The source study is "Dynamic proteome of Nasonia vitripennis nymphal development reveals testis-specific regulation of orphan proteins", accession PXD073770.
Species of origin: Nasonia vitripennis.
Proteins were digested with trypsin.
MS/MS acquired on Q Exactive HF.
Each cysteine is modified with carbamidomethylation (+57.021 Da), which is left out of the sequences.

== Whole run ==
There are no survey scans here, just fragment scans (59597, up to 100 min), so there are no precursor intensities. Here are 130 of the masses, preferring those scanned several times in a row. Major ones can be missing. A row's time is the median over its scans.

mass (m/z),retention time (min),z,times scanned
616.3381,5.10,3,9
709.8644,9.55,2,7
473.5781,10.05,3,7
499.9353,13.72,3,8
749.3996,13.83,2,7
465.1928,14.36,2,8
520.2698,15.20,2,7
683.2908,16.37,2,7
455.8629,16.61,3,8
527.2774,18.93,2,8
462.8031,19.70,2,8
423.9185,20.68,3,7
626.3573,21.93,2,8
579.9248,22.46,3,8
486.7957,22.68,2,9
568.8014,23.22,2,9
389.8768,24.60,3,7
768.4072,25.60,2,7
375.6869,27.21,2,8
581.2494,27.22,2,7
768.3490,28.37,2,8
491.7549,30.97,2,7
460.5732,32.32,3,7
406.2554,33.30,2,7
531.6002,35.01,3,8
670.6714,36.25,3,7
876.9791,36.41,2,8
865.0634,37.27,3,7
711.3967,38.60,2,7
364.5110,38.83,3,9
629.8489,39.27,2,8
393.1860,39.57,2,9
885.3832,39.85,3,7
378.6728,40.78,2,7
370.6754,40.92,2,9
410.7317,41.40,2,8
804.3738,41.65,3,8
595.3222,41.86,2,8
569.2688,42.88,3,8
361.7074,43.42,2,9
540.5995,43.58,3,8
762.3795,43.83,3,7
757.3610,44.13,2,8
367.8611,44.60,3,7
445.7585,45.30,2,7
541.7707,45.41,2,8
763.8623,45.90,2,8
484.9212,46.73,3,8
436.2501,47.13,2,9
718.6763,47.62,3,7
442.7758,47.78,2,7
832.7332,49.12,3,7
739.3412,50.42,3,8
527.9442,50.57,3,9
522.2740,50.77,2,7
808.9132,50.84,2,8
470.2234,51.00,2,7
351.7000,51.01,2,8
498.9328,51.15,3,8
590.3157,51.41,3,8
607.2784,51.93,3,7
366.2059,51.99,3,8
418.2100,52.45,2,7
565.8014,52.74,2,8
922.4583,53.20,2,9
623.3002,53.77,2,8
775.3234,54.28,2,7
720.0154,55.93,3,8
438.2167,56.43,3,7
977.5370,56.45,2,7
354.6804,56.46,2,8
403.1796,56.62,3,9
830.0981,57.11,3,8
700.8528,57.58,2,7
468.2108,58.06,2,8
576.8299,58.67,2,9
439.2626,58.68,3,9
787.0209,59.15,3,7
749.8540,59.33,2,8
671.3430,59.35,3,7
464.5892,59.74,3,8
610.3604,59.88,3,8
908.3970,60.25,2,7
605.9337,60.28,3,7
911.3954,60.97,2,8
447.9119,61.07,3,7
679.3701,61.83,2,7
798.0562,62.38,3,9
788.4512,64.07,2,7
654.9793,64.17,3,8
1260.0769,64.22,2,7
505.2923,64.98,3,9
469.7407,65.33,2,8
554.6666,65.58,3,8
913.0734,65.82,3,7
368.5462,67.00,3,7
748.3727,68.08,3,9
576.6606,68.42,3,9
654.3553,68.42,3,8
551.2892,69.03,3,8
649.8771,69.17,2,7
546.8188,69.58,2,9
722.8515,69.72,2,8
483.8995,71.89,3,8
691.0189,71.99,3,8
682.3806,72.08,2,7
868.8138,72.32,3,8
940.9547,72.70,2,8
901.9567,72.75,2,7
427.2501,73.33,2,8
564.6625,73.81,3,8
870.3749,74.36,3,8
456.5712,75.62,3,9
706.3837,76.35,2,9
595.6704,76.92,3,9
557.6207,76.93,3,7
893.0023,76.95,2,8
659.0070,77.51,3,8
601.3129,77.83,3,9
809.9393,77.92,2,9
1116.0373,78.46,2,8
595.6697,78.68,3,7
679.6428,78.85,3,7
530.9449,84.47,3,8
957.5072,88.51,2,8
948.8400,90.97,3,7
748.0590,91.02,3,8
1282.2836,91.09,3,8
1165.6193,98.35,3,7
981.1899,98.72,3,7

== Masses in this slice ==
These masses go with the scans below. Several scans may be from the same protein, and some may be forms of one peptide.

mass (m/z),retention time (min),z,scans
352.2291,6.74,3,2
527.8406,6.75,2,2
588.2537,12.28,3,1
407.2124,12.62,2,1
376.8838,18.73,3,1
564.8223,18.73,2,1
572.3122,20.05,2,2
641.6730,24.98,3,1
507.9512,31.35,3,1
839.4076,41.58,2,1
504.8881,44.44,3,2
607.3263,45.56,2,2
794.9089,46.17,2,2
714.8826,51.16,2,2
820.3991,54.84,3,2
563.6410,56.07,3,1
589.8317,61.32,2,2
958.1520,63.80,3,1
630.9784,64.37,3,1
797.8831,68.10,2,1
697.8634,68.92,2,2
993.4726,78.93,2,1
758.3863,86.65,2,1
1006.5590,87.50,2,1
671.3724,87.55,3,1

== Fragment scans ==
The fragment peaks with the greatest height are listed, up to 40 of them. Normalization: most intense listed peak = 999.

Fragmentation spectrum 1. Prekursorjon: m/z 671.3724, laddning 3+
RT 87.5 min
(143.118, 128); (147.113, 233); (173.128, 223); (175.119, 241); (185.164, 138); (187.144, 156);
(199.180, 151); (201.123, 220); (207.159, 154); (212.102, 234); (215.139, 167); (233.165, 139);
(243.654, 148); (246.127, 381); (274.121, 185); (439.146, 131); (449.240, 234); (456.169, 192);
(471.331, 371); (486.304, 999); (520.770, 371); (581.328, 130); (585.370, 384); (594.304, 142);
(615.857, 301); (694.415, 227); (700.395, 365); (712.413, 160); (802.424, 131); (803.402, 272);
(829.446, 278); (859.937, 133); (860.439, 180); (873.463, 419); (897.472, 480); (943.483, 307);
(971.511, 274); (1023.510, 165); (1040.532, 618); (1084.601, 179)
Sequence: LGLTVDLLFPNEDVPLTR
Certainty: secure, 99%
From: RRM domain-containing protein (A0A7M7LM41)
Ions assigned: 143.118 a2; 173.128 int. TV-CO; 175.119 y1; 187.144 int. LT-CO; 201.123 int. TV; 212.102 int. PN; 215.139 int. LT; 243.654 y4++; 456.169 int. PNED; 486.304 y4; 520.770 y9++; 581.328 b6-H2O; 585.370 y5; 594.304 y10++; 694.415 b7-H2O; 700.395 y6; 712.413 b7; 829.446 y7; 943.483 y8; 1023.510 y9-NH3; 1040.532 y9

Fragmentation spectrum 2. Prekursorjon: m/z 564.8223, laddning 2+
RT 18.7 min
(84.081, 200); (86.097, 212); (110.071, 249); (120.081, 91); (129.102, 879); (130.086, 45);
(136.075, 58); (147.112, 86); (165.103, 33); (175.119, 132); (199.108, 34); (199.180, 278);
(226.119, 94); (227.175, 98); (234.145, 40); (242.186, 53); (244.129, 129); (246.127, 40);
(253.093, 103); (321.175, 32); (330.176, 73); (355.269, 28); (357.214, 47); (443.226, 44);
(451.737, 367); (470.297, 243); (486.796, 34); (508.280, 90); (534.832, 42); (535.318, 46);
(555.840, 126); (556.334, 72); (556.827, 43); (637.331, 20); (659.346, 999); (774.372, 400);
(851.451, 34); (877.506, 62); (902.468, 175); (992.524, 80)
Sequence: LLKDPATAGSR
Certainty: secure, 99%
From: RRM domain-containing protein (A0A7M7LM41)
Ions assigned: 84.081 imm K-NH3; 86.097 imm L/I; 175.119 y1; 199.180 a2; 227.175 b2; 242.186 int. LK; 244.129 int. KD; 321.175 y7-H2O++; 330.176 y7++; 355.269 b3; 357.214 int. LKD; 443.226 y9-NH3++; 451.737 y9++; 470.297 b4; 508.280 y10++; 659.346 y7; 774.372 y8; 902.468 y9

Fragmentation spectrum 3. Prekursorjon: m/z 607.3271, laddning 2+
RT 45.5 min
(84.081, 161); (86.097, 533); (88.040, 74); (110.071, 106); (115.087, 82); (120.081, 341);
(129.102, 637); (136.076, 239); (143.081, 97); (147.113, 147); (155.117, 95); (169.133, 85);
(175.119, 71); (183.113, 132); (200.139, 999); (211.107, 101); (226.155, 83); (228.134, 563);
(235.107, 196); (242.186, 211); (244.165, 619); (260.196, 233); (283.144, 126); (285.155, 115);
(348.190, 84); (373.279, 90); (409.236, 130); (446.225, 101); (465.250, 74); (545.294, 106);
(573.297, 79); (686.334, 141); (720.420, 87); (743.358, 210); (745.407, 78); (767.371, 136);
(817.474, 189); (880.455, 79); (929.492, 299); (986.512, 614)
Sequence: NLGPSSLVSDPK
Certainty: secure, 99%
From: RRM domain-containing protein (A0A7M7LM41)
Ions assigned: 84.081 imm K-NH3; 86.097 imm L/I; 88.040 imm D; 129.102 y1-H2O; 147.113 y1; 200.139 a2; 211.107 b2-NH3; 226.155 y2-H2O; 228.134 b2; 244.165 y2; 285.155 b3; 446.225 y4; 465.250 y9++; 545.294 y5; 745.407 y7; 929.492 y9; 986.512 y10

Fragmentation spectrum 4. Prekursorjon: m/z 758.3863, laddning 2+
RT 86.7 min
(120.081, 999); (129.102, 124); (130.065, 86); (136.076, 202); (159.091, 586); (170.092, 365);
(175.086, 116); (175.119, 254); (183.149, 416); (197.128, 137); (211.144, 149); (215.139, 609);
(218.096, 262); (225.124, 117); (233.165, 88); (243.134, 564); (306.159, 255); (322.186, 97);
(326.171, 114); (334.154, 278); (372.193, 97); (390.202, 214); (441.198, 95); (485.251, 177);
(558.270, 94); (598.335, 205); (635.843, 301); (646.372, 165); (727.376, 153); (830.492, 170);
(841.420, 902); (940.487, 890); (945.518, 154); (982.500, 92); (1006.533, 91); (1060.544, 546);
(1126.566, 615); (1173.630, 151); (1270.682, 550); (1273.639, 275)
Sequence: NMPIDDAINLIMR
Certainty: secure, 99%
From: RRM domain-containing protein (A0A7M7LM41)
Ions assigned: 175.119 y1; 218.096 a2; 306.159 y2; 326.171 int. PID; 441.198 int. PIDD; 635.843 y11++; 646.372 y5; 830.492 y7; 945.518 y8; 1060.544 y9; 1173.630 y10; 1270.682 y11

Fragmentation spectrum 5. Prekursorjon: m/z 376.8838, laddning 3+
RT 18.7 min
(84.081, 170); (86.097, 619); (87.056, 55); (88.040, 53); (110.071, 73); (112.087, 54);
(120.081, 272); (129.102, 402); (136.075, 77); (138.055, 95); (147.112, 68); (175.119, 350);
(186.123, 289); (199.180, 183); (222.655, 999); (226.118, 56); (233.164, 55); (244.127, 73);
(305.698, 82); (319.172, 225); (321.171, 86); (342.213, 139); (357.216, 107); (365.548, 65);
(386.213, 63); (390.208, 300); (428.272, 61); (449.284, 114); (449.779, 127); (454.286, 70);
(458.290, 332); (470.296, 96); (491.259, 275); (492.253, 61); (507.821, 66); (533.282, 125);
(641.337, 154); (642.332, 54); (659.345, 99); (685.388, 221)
The same neutral mass as scan 2, in a different charge state and at about the same time. Shared peaks include scan 2's b4, y1 and y7.
Sequence: LLKDPATAGSR
Certainty: secure, 99%
From: RRM domain-containing protein (A0A7M7LM41)
Ions assigned: 84.081 imm K-NH3; 86.097 imm L/I; 88.040 imm D; 112.087 imm R-NH3; 175.119 y1; 199.180 a2; 226.118 int. ATA-H2O; 244.127 int. ATA; 319.172 y3; 321.171 y7-H2O++; 357.216 int. LKD; 390.208 y4; 470.296 b4; 491.259 y5; 641.337 y7-H2O; 659.345 y7

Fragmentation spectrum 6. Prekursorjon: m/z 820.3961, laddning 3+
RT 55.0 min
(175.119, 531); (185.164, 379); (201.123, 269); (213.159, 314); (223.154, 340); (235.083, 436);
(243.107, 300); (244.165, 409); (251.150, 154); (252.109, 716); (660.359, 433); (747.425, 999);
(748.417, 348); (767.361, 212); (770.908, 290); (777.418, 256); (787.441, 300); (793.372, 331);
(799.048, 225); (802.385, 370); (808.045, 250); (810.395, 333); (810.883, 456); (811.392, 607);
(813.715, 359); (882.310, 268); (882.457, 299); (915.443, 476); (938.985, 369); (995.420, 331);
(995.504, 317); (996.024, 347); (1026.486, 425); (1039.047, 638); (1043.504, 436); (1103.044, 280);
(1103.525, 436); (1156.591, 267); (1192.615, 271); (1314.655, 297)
Sequence: VLYEYETEDENEVVPPQHIR
Certainty: uncertain, 60%
Also possible: another sequence or form, uncertain, 40%
From: EGF-like domain-containing protein (A0A7M7PWQ2), if the peptide is right
Ions assigned: 175.119 y1; 185.164 a2; 213.159 b2; 747.425 y6

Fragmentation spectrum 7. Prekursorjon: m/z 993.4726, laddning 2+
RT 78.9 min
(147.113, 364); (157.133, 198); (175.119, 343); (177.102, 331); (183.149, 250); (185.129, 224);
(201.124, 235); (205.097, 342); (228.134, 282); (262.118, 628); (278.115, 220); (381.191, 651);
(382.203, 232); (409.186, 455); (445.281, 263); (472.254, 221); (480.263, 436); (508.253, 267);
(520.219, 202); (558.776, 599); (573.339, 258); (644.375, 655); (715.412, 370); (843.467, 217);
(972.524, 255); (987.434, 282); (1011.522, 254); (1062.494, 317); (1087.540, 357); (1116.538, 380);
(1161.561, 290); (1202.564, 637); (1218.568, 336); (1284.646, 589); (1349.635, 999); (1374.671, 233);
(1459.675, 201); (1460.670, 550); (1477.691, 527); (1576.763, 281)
Sequence: GFGFVQFDDEQAAQNAIK selected as M+1
Certainty: secure, 99%
From: RRM domain-containing protein (A0A7M7LM41)
Ions assigned: 147.113 y1; 157.133 int. AI-CO; 177.102 a2; 185.129 int. AI; 205.097 b2; 228.134 int. VQ; 262.118 b3; 381.191 a4; 409.186 b4; 445.281 y4; 480.263 a5; 508.253 b5; 573.339 y5; 644.375 y6; 715.412 y7; 843.467 y8; 972.524 y9; 1087.540 y10; 1202.564 y11; 1349.635 y12; 1459.675 y13-H2O; 1460.670 y13-NH3; 1477.691 y13; 1576.763 y14

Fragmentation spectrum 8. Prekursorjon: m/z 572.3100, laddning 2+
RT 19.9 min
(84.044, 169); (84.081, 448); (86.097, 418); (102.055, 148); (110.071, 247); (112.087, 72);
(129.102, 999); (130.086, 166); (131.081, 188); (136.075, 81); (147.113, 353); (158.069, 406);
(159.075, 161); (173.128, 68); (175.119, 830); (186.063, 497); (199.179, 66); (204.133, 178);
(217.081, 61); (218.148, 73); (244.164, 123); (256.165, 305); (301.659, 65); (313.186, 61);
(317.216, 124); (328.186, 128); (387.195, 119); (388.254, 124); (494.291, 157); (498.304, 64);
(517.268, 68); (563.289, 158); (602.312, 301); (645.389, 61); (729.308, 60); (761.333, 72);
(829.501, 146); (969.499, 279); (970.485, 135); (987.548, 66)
Sequence: LLRDEGAVDR
Certainty: probable, 90%
From: Parathion hydrolase-related protein (A0A7M7HHF5)
Ions assigned: 84.044 imm E-H2O; 86.097 imm L/I; 102.055 imm E; 112.087 imm R-NH3; 175.119 y1; 199.179 a2; 498.304 b4; 517.268 y5; 761.333 y7; 969.499 b9

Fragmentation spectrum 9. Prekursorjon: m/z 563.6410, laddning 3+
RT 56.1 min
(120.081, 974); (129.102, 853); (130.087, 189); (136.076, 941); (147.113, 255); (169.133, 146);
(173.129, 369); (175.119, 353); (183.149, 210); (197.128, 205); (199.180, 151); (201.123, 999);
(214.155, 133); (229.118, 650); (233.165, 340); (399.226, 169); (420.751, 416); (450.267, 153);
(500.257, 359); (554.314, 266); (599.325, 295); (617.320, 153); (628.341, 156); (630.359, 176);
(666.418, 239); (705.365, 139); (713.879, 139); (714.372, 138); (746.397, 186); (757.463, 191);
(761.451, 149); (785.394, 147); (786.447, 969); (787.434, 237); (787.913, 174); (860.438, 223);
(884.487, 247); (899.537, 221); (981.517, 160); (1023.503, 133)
Sequence: KVEVPIYNFVTHSR
Certainty: secure, 99%
From: Uridine kinase (A0A7M7Q7R9)
Ions assigned: 120.081 imm F; 136.076 imm Y; 175.119 y1; 500.257 y4; 599.325 y5; 617.320 y10++; 666.418 b6; 746.397 y6; 860.438 y7; 1023.503 y8

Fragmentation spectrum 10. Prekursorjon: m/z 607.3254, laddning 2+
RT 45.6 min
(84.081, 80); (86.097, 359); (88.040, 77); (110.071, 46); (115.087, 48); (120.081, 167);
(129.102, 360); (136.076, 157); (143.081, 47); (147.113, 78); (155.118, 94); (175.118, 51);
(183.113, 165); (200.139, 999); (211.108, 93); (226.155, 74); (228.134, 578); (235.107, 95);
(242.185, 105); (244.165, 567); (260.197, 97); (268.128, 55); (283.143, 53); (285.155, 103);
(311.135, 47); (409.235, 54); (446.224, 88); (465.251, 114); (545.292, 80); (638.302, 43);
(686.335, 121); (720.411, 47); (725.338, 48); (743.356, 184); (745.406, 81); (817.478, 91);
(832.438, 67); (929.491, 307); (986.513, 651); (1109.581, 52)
The same precursor as scan 3 and at about the same time. The peaks in common include that scan's y1, y2, y4, y5, y7, y9, y9++ and y10.
Sequence: NLGPSSLVSDPK
Certainty: secure, 99%
From: RRM domain-containing protein (A0A7M7LM41)
Ions assigned: 84.081 imm K-NH3; 86.097 imm L/I; 88.040 imm D; 129.102 y1-H2O; 147.113 y1; 200.139 a2; 211.108 b2-NH3; 226.155 y2-H2O; 228.134 b2; 244.165 y2; 268.128 b3-NH3; 285.155 b3; 446.224 y4; 465.251 y9++; 545.292 y5; 745.406 y7; 832.438 y8; 929.491 y9; 986.513 y10

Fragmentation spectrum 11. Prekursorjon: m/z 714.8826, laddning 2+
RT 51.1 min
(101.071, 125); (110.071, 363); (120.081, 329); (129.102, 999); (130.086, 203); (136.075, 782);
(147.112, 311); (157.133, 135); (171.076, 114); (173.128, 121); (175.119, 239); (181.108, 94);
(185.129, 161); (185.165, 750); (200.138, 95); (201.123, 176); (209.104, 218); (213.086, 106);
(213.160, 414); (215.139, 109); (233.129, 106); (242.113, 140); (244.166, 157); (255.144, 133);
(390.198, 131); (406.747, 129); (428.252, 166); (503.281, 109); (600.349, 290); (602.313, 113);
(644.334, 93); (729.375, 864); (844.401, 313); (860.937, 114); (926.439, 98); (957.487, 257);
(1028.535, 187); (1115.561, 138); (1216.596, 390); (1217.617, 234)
Sequence: IVTSALDPEINEK
Certainty: secure, 99%
From: Uridine kinase (A0A7M7Q7R9)
Ions assigned: 129.102 y1-H2O; 130.086 y1-NH3; 147.112 y1; 157.133 int. AL-CO; 173.128 int. VT-CO; 185.129 int. AL; 185.165 a2; 201.123 int. VT; 213.086 int. DP; 213.160 b2; 390.198 y3; 503.281 y4; 729.375 y6; 844.401 y7; 957.487 y8; 1115.561 y10; 1216.596 y11

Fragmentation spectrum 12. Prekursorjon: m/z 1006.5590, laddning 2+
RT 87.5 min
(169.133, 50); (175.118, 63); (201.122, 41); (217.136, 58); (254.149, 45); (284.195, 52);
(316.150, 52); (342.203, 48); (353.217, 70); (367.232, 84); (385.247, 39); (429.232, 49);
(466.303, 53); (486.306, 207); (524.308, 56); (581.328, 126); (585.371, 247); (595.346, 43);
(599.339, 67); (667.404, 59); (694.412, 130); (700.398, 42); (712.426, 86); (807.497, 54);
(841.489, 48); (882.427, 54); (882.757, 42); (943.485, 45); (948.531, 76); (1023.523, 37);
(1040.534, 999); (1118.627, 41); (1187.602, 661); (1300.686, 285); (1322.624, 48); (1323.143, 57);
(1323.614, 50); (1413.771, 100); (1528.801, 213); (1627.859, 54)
Same neutral mass as scan 1, in a different charge state and at about the same time. Shared peaks include that scan's b7, y1, y4, y5, y6, y8 and y9.
Sequence: LGLTVDLLFPNEDVPLTR
Certainty: secure, 99%
From: RRM domain-containing protein (A0A7M7LM41)
Ions assigned: 175.118 y1; 201.122 int. TV; 284.195 b3; 316.150 int. TVD; 342.203 int. DLL; 367.232 b4-H2O; 385.247 b4; 429.232 int. LTVD; 466.303 b5-H2O; 486.306 y4; 581.328 b6-H2O; 585.371 y5; 599.339 b6; 694.412 b7-H2O; 700.398 y6; 712.426 b7; 807.497 b8-H2O; 943.485 y8; 1040.534 y9; 1187.602 y10; 1300.686 y11; 1413.771 y12; 1528.801 y13; 1627.859 y14

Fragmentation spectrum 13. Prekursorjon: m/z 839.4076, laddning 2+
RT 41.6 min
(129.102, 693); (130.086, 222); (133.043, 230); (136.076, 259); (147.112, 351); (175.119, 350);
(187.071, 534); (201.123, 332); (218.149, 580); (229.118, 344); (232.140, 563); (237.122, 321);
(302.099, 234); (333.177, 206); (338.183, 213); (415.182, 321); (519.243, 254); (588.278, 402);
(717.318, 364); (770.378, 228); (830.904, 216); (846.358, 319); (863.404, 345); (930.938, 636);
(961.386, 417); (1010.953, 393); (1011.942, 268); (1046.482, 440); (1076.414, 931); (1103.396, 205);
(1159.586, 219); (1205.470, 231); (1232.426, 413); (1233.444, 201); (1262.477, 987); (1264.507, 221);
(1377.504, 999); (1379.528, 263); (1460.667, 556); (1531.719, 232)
Sequence: REEQVQFELGEDAK
Certainty: probable, 90%
From: RRM domain-containing protein (A0A7M7LM41)
Ions assigned: 129.102 y1-H2O; 130.086 y1-NH3; 147.112 y1; 201.123 y2-NH3; 218.149 y2; 302.099 int. GED; 333.177 y3; 415.182 int. LGED; 519.243 y5; 770.378 b6; 830.904 prec-NH3++; 1046.482 b8; 1159.586 b9; 1460.667 b12; 1531.719 b13

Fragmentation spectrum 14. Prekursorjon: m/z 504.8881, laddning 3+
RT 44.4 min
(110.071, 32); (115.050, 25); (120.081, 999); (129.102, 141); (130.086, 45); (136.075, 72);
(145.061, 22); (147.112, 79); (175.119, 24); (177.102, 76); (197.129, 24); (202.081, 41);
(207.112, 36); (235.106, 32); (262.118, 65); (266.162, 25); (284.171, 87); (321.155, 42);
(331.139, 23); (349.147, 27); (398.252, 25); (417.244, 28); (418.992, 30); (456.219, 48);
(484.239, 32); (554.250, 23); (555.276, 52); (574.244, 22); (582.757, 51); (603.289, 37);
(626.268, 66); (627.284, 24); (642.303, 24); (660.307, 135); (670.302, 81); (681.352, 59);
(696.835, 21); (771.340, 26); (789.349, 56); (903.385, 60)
Sequence: GGFSGGFNEGFGDHK
Certainty: secure, 99%
From: RRM domain-containing protein (A0A7M7LM41)
Ions assigned: 110.071 imm H; 115.050 b2; 120.081 imm F; 129.102 y1-H2O; 130.086 y1-NH3; 145.061 int. SG; 147.112 y1; 202.081 int. SGG; 207.112 int. FS-CO; 235.106 int. FS; 262.118 b3; 266.162 y2-H2O; 284.171 y2; 321.155 a4; 331.139 b4-H2O; 349.147 b4; 456.219 y4; 554.250 y10++; 574.244 y11-NH3++; 582.757 y11++; 603.289 y5; 626.268 y12++; 642.303 y6-H2O; 660.307 y6; 771.340 y7-H2O; 789.349 y7; 903.385 y8

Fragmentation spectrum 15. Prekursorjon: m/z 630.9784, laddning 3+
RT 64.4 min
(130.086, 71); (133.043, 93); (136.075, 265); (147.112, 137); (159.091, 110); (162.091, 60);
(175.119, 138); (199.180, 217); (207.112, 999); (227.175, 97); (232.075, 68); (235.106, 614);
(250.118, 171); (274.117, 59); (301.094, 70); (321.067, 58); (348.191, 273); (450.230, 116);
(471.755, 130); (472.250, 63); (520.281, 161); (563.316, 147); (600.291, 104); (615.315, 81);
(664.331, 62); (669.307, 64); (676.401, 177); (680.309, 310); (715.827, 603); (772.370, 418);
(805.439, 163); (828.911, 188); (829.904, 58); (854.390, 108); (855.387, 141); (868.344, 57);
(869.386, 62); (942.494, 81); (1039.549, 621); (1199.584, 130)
Sequence: SFLLACCPHEILSSTR
Certainty: secure, 99%
From: RNA-binding protein Luc7-like 2 (A0A7M7G6N2)
Ions assigned: 133.043 imm C(cam); 175.119 y1; 199.180 int. LL-CO; 207.112 a2; 227.175 int. LL; 232.075 int. AC; 235.106 b2; 321.067 int. CC; 348.191 b3; 450.230 y4; 471.755 y8++; 520.281 y9++; 563.316 y5; 600.291 y10++; 676.401 y6; 680.309 y11++; 715.827 y12++; 772.370 y13++; 805.439 y7; 828.911 y14++; 942.494 y8; 1039.549 y9; 1199.584 y10

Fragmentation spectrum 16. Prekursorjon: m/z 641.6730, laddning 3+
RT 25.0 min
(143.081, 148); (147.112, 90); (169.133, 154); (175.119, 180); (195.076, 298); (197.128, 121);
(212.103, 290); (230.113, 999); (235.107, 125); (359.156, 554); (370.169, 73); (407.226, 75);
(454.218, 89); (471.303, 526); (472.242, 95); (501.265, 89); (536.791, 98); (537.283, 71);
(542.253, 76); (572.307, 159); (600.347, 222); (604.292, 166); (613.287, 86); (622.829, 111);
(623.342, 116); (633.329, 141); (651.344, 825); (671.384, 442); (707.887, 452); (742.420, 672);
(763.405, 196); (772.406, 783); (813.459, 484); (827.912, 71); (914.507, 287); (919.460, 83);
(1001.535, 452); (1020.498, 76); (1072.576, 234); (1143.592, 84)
Sequence: RHSTGVIGGGSNAAAAEVLR
Certainty: outside chance, 10%
Also possible: VILMDATVATGAAAM(ox)MAIR selected as M+1, outside chance, 10%; VILMDATVATGAAAMM(ox)AIR selected as M+1, outside chance, 5%; another sequence or form, favoured, 75%
Ions assigned (first sequence): 175.119 y1; 501.265 y10++; 633.329 b14++; 763.405 y17-NH3++; 914.507 y9; 1001.535 y10

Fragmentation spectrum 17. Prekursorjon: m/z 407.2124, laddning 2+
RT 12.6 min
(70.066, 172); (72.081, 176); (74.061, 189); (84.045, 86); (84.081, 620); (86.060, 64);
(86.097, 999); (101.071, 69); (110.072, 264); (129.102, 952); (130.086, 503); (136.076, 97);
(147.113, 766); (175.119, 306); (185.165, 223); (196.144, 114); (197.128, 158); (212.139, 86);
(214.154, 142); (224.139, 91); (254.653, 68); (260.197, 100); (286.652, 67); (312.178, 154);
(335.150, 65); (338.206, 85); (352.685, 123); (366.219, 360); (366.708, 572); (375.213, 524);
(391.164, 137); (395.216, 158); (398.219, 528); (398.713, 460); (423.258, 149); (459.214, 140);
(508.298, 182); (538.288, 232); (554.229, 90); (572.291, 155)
Sequence: no peptide assigned

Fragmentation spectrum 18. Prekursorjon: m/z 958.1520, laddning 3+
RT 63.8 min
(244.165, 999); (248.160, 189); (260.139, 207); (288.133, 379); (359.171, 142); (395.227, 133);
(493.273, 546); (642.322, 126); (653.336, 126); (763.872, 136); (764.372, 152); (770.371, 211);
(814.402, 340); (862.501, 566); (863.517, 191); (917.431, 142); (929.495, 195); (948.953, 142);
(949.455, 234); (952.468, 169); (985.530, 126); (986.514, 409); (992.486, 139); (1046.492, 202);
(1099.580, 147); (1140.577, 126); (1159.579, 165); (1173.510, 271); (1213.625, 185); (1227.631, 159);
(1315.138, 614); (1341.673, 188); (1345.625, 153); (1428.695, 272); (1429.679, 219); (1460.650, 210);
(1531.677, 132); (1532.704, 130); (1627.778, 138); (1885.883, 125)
Against scan 13, this peptide measures about 1194.63 Da heavier. Recurring here: scan 13's b6, b8, b9 and b12.
Sequence: REEQVQFELGEDAKNLGPSSLVSDPK
Certainty: secure, 99%
From: RRM domain-containing protein (A0A7M7LM41)
Ions assigned: 244.165 y2; 642.322 b5; 770.371 b6; 917.431 b7; 929.495 y9; 952.468 prec-NH3+++; 986.514 y10; 1046.492 b8; 1099.580 y11; 1159.579 b9; 1213.625 y12; 1315.138 b24++; 1345.625 b11; 1460.650 b12; 1531.677 b13
Likely co-fragmented peptide: TWAQSNSYDPEKLFTK/2 at m/z 957.96, with 248.160 y2; 288.133 b2; 359.171 b3; 395.227 y3; 862.501 y7; 1428.695 y12; 1627.778 y14

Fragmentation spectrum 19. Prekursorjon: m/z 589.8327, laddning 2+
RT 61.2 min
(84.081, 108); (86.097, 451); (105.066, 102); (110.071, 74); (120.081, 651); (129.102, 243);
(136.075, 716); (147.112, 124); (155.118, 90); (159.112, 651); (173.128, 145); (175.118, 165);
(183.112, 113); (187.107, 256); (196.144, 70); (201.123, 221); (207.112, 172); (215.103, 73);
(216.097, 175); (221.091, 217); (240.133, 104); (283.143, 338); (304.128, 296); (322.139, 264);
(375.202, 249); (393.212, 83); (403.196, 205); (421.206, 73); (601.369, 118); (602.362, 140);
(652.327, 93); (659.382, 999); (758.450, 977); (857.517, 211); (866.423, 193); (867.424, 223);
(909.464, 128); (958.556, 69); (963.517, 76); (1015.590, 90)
Sequence: YGTVVGSLLNR
Certainty: secure, 99%
From: RRM domain-containing protein (A0A7M7LM41)
Ions assigned: 86.097 imm L/I; 136.075 imm Y; 173.128 int. TV-CO; 175.118 y1; 183.112 int. TV-H2O; 201.123 int. TV; 221.091 b2; 304.128 b3-H2O; 322.139 b3; 393.212 a4; 403.196 b4-H2O; 421.206 b4; 602.362 y5; 659.382 y6; 758.450 y7; 857.517 y8; 958.556 y9; 1015.590 y10

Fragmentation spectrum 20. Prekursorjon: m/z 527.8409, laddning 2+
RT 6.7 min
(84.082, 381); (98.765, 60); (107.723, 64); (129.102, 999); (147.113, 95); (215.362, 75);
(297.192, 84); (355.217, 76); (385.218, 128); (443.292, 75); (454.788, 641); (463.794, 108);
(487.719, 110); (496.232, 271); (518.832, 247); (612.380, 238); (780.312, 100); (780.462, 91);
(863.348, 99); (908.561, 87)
Sequence: RIDVKPAKK
Certainty: secure, 98%
From: RRM domain-containing protein (A0A7M7LM41)
Ions assigned: 84.082 imm K-NH3; 129.102 y1-H2O; 147.113 y1; 297.192 int. KPA; 355.217 b6++; 385.218 b3; 443.292 y4; 454.788 b8++; 518.832 prec-H2O++; 612.380 b5; 780.462 b7; 908.561 b8

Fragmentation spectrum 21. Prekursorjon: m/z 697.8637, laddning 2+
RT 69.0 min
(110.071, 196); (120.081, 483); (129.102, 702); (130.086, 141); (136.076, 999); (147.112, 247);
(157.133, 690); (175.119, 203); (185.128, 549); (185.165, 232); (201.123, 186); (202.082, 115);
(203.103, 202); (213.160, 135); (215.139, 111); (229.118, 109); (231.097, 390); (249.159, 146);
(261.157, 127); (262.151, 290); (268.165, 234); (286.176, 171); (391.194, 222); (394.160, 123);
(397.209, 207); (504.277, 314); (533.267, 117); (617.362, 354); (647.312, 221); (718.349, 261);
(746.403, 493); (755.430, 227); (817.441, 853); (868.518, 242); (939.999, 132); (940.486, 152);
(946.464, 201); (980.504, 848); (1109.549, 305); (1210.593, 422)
Sequence: ALTEYAEIIESR
Certainty: secure, 99%
From: RRM domain-containing protein (A0A7M7LM41)
Ions assigned: 136.076 imm Y; 157.133 a2; 175.119 y1; 185.128 b2; 203.103 int. TE-CO; 215.139 int. LT; 231.097 int. TE; 262.151 y2; 268.165 b3-H2O; 286.176 b3; 391.194 y3; 394.160 int. TEY; 397.209 b4-H2O; 504.277 y4; 617.362 y5; 746.403 y6; 817.441 y7; 980.504 y8; 1109.549 y9; 1210.593 y10
Likely co-fragmented peptide: SKVETPIIYLDLANSNANK/3 at m/z 697.38, with 147.112 y1; 261.157 y2; 533.267 y5; 647.312 y6; 718.349 y7; 755.430 b7; 868.518 b8; 946.464 y9

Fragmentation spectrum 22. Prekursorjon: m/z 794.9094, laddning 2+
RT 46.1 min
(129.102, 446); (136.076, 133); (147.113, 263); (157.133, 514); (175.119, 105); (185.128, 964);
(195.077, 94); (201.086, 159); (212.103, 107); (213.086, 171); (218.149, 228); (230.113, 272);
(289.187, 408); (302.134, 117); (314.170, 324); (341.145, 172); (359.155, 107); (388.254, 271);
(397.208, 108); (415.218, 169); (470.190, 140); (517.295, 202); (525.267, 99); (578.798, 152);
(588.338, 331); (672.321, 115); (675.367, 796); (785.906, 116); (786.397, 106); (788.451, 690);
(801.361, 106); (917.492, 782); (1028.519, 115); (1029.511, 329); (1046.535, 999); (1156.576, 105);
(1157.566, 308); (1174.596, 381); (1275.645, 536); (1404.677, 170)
Sequence: LAETQEELSAEVAAK
Certainty: secure, 99%
From: RNA-binding protein Luc7-like 2 (A0A7M7G6N2)
Ions assigned: 129.102 y1-H2O; 147.113 y1; 157.133 a2; 185.128 b2; 201.086 int. AE; 212.103 int. TQ-H2O; 218.149 y2; 230.113 int. TQ; 289.187 y3; 302.134 int. AET; 314.170 b3; 341.145 int. ETQ-H2O; 359.155 int. ETQ; 388.254 y4; 397.208 b4-H2O; 415.218 b4; 517.295 y5; 525.267 b5-H2O; 578.798 y11-H2O++; 588.338 y6; 672.321 b6; 675.367 y7; 785.906 prec-H2O++; 786.397 prec-NH3++; 788.451 y8; 801.361 b7; 917.492 y9; 1028.519 y10-H2O; 1029.511 y10-NH3; 1046.535 y10; 1156.576 y11-H2O; 1157.566 y11-NH3; 1174.596 y11; 1275.645 y12; 1404.677 y13

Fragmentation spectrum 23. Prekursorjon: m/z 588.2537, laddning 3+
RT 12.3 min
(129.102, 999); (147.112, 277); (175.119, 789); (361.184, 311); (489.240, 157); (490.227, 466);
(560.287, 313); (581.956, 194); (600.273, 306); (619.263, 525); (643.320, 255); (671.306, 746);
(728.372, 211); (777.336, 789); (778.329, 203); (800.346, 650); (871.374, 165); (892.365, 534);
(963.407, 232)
Sequence: GREEQAEADGTEEGER
Certainty: secure, 99%
From: Myosin heavy chain, muscle (A0A7M7PYU5)
Ions assigned: 175.119 y1; 361.184 y3; 490.227 y4; 600.273 b5; 619.263 y5; 643.320 a6; 671.306 b6; 777.336 y7; 800.346 b7; 871.374 b8; 892.365 y8; 963.407 y9

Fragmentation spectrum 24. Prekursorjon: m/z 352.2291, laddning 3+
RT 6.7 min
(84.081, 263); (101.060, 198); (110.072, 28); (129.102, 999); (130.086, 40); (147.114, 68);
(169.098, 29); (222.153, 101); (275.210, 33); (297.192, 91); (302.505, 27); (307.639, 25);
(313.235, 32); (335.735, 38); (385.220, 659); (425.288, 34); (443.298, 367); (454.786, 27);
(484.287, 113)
Same neutral mass as scan 20, in a different charge state and at about the same time. The peaks in common include scan 20's b3, b8++, y1 and y4.
Sequence: RIDVKPAKK
Certainty: secure, 99%
From: RRM domain-containing protein (A0A7M7LM41)
Ions assigned: 84.081 imm K-NH3; 129.102 y1-H2O; 130.086 y1-NH3; 147.114 y1; 169.098 int. PA; 222.153 y4++; 275.210 y2; 297.192 int. KPA; 335.735 y6++; 385.220 b3; 425.288 y4-H2O; 443.298 y4; 454.786 b8++; 484.287 b4

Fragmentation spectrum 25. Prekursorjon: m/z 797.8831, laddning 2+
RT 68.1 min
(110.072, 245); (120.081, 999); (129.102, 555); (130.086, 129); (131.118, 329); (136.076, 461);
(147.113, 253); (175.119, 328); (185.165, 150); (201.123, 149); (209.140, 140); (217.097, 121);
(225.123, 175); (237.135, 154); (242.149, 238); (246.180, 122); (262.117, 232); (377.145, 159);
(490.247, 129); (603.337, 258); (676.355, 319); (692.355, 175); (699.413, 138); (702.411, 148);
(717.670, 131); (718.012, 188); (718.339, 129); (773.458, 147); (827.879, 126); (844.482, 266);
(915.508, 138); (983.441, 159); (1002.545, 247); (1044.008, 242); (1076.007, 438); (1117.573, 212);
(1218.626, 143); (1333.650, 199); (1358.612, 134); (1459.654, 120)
Sequence: FNDTDSAAAVLEDVK
Certainty: secure, 99%
From: Parathion hydrolase-related protein (A0A7M7HHF5)
Ions assigned: 120.081 imm F; 129.102 y1-H2O; 130.086 y1-NH3; 147.113 y1; 242.149 int. AAV; 246.180 y2; 262.117 b2; 377.145 b3; 490.247 y4; 603.337 y5; 702.411 y6; 844.482 y8; 915.508 y9; 1002.545 y10; 1117.573 y11; 1218.626 y12; 1333.650 y13

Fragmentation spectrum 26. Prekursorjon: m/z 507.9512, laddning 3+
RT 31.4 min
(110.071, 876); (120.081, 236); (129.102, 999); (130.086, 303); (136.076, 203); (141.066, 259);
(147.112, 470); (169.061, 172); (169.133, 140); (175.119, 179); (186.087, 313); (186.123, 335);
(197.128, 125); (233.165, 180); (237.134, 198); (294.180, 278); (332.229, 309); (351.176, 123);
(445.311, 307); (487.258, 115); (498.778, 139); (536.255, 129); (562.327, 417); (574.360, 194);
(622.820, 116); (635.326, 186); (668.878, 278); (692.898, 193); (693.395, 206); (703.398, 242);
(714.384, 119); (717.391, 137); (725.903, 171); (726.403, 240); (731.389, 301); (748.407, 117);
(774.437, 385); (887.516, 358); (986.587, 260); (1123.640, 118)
Sequence: ANNVHVLAEEIGKK
Certainty: secure, 99%
From: RNA-binding protein Luc7-like 2 (A0A7M7G6N2)
Ions assigned: 110.071 imm H; 129.102 y1-H2O; 130.086 y1-NH3; 147.112 y1; 169.061 b2-NH3; 186.087 b2; 186.123 int. GK; 237.134 int. VH; 332.229 y3; 351.176 int. NVH; 445.311 y4; 536.255 b5; 562.327 y10++; 574.360 y5; 635.326 b6; 668.878 y12++; 703.398 y6; 717.391 y13-NH3++; 725.903 y13++; 726.403 y13++ M+1; 731.389 b7-NH3; 748.407 b7; 774.437 y7; 887.516 y8; 986.587 y9; 1123.640 y10

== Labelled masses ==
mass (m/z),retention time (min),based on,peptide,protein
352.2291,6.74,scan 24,RIDVKPAKK,RRM domain-containing protein (A0A7M7LM41)
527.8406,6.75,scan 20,RIDVKPAKK,RRM domain-containing protein (A0A7M7LM41)
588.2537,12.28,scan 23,GREEQAEADGTEEGER,"Myosin heavy chain, muscle (A0A7M7PYU5)"
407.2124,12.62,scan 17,no label,-
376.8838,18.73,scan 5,LLKDPATAGSR,RRM domain-containing protein (A0A7M7LM41)
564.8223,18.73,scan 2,LLKDPATAGSR,RRM domain-containing protein (A0A7M7LM41)
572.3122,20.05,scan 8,LLRDEGAVDR,Parathion hydrolase-related protein (A0A7M7HHF5)
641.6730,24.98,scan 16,RHSTGVIGGGSNAAAAEVLR (only a guess),-
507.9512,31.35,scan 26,ANNVHVLAEEIGKK,RNA-binding protein Luc7-like 2 (A0A7M7G6N2)
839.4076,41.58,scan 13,REEQVQFELGEDAK,RRM domain-containing protein (A0A7M7LM41)
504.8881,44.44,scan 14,GGFSGGFNEGFGDHK,RRM domain-containing protein (A0A7M7LM41)
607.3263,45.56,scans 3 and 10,NLGPSSLVSDPK,RRM domain-containing protein (A0A7M7LM41)
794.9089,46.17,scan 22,LAETQEELSAEVAAK,RNA-binding protein Luc7-like 2 (A0A7M7G6N2)
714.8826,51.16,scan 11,IVTSALDPEINEK,Uridine kinase (A0A7M7Q7R9)
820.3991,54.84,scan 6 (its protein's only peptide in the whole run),VLYEYETEDENEVVPPQHIR (uncertain),"EGF-like domain-containing protein (A0A7M7PWQ2), if the peptide is right (rests on one peptide)"
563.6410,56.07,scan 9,KVEVPIYNFVTHSR,Uridine kinase (A0A7M7Q7R9)
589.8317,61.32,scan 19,YGTVVGSLLNR,RRM domain-containing protein (A0A7M7LM41)
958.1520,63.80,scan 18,REEQVQFELGEDAKNLGPSSLVSDPK,RRM domain-containing protein (A0A7M7LM41)
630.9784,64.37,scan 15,SFLLACCPHEILSSTR,RNA-binding protein Luc7-like 2 (A0A7M7G6N2)
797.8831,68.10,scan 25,FNDTDSAAAVLEDVK,Parathion hydrolase-related protein (A0A7M7HHF5)
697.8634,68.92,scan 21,ALTEYAEIIESR,RRM domain-containing protein (A0A7M7LM41)
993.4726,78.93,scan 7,GFGFVQFDDEQAAQNAIK selected as M+1,RRM domain-containing protein (A0A7M7LM41)
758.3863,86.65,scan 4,NMPIDDAINLIMR,RRM domain-containing protein (A0A7M7LM41)
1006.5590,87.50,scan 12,LGLTVDLLFPNEDVPLTR,RRM domain-containing protein (A0A7M7LM41)
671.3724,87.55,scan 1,LGLTVDLLFPNEDVPLTR,RRM domain-containing protein (A0A7M7LM41)

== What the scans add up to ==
- Scans 1, 2, 3, 4, 5, 7, 10, 12, 13, 14, 18, 19, 20, 21 and 24: 11 peptides of RRM domain-containing protein (A0A7M7LM41). These scans cover residues 7-17, 40-68, 79-87, 449-463, 509-520, 524-541, 581-593 and 649-674 of its 781 residues.
- Scans 8 and 25: 2 peptides of Parathion hydrolase-related protein (A0A7M7HHF5). These scans cover residues 71-85 and 284-293 of its 349 residues.
- Scans 9 and 11: 2 peptides of Uridine kinase (A0A7M7Q7R9). These scans cover residues 192-205 and 518-530 of its 555 residues.
- Scans 15, 22 and 26: 3 peptides of RNA-binding protein Luc7-like 2 (A0A7M7G6N2). These scans cover residues 38-53 and 108-136 of its 342 residues.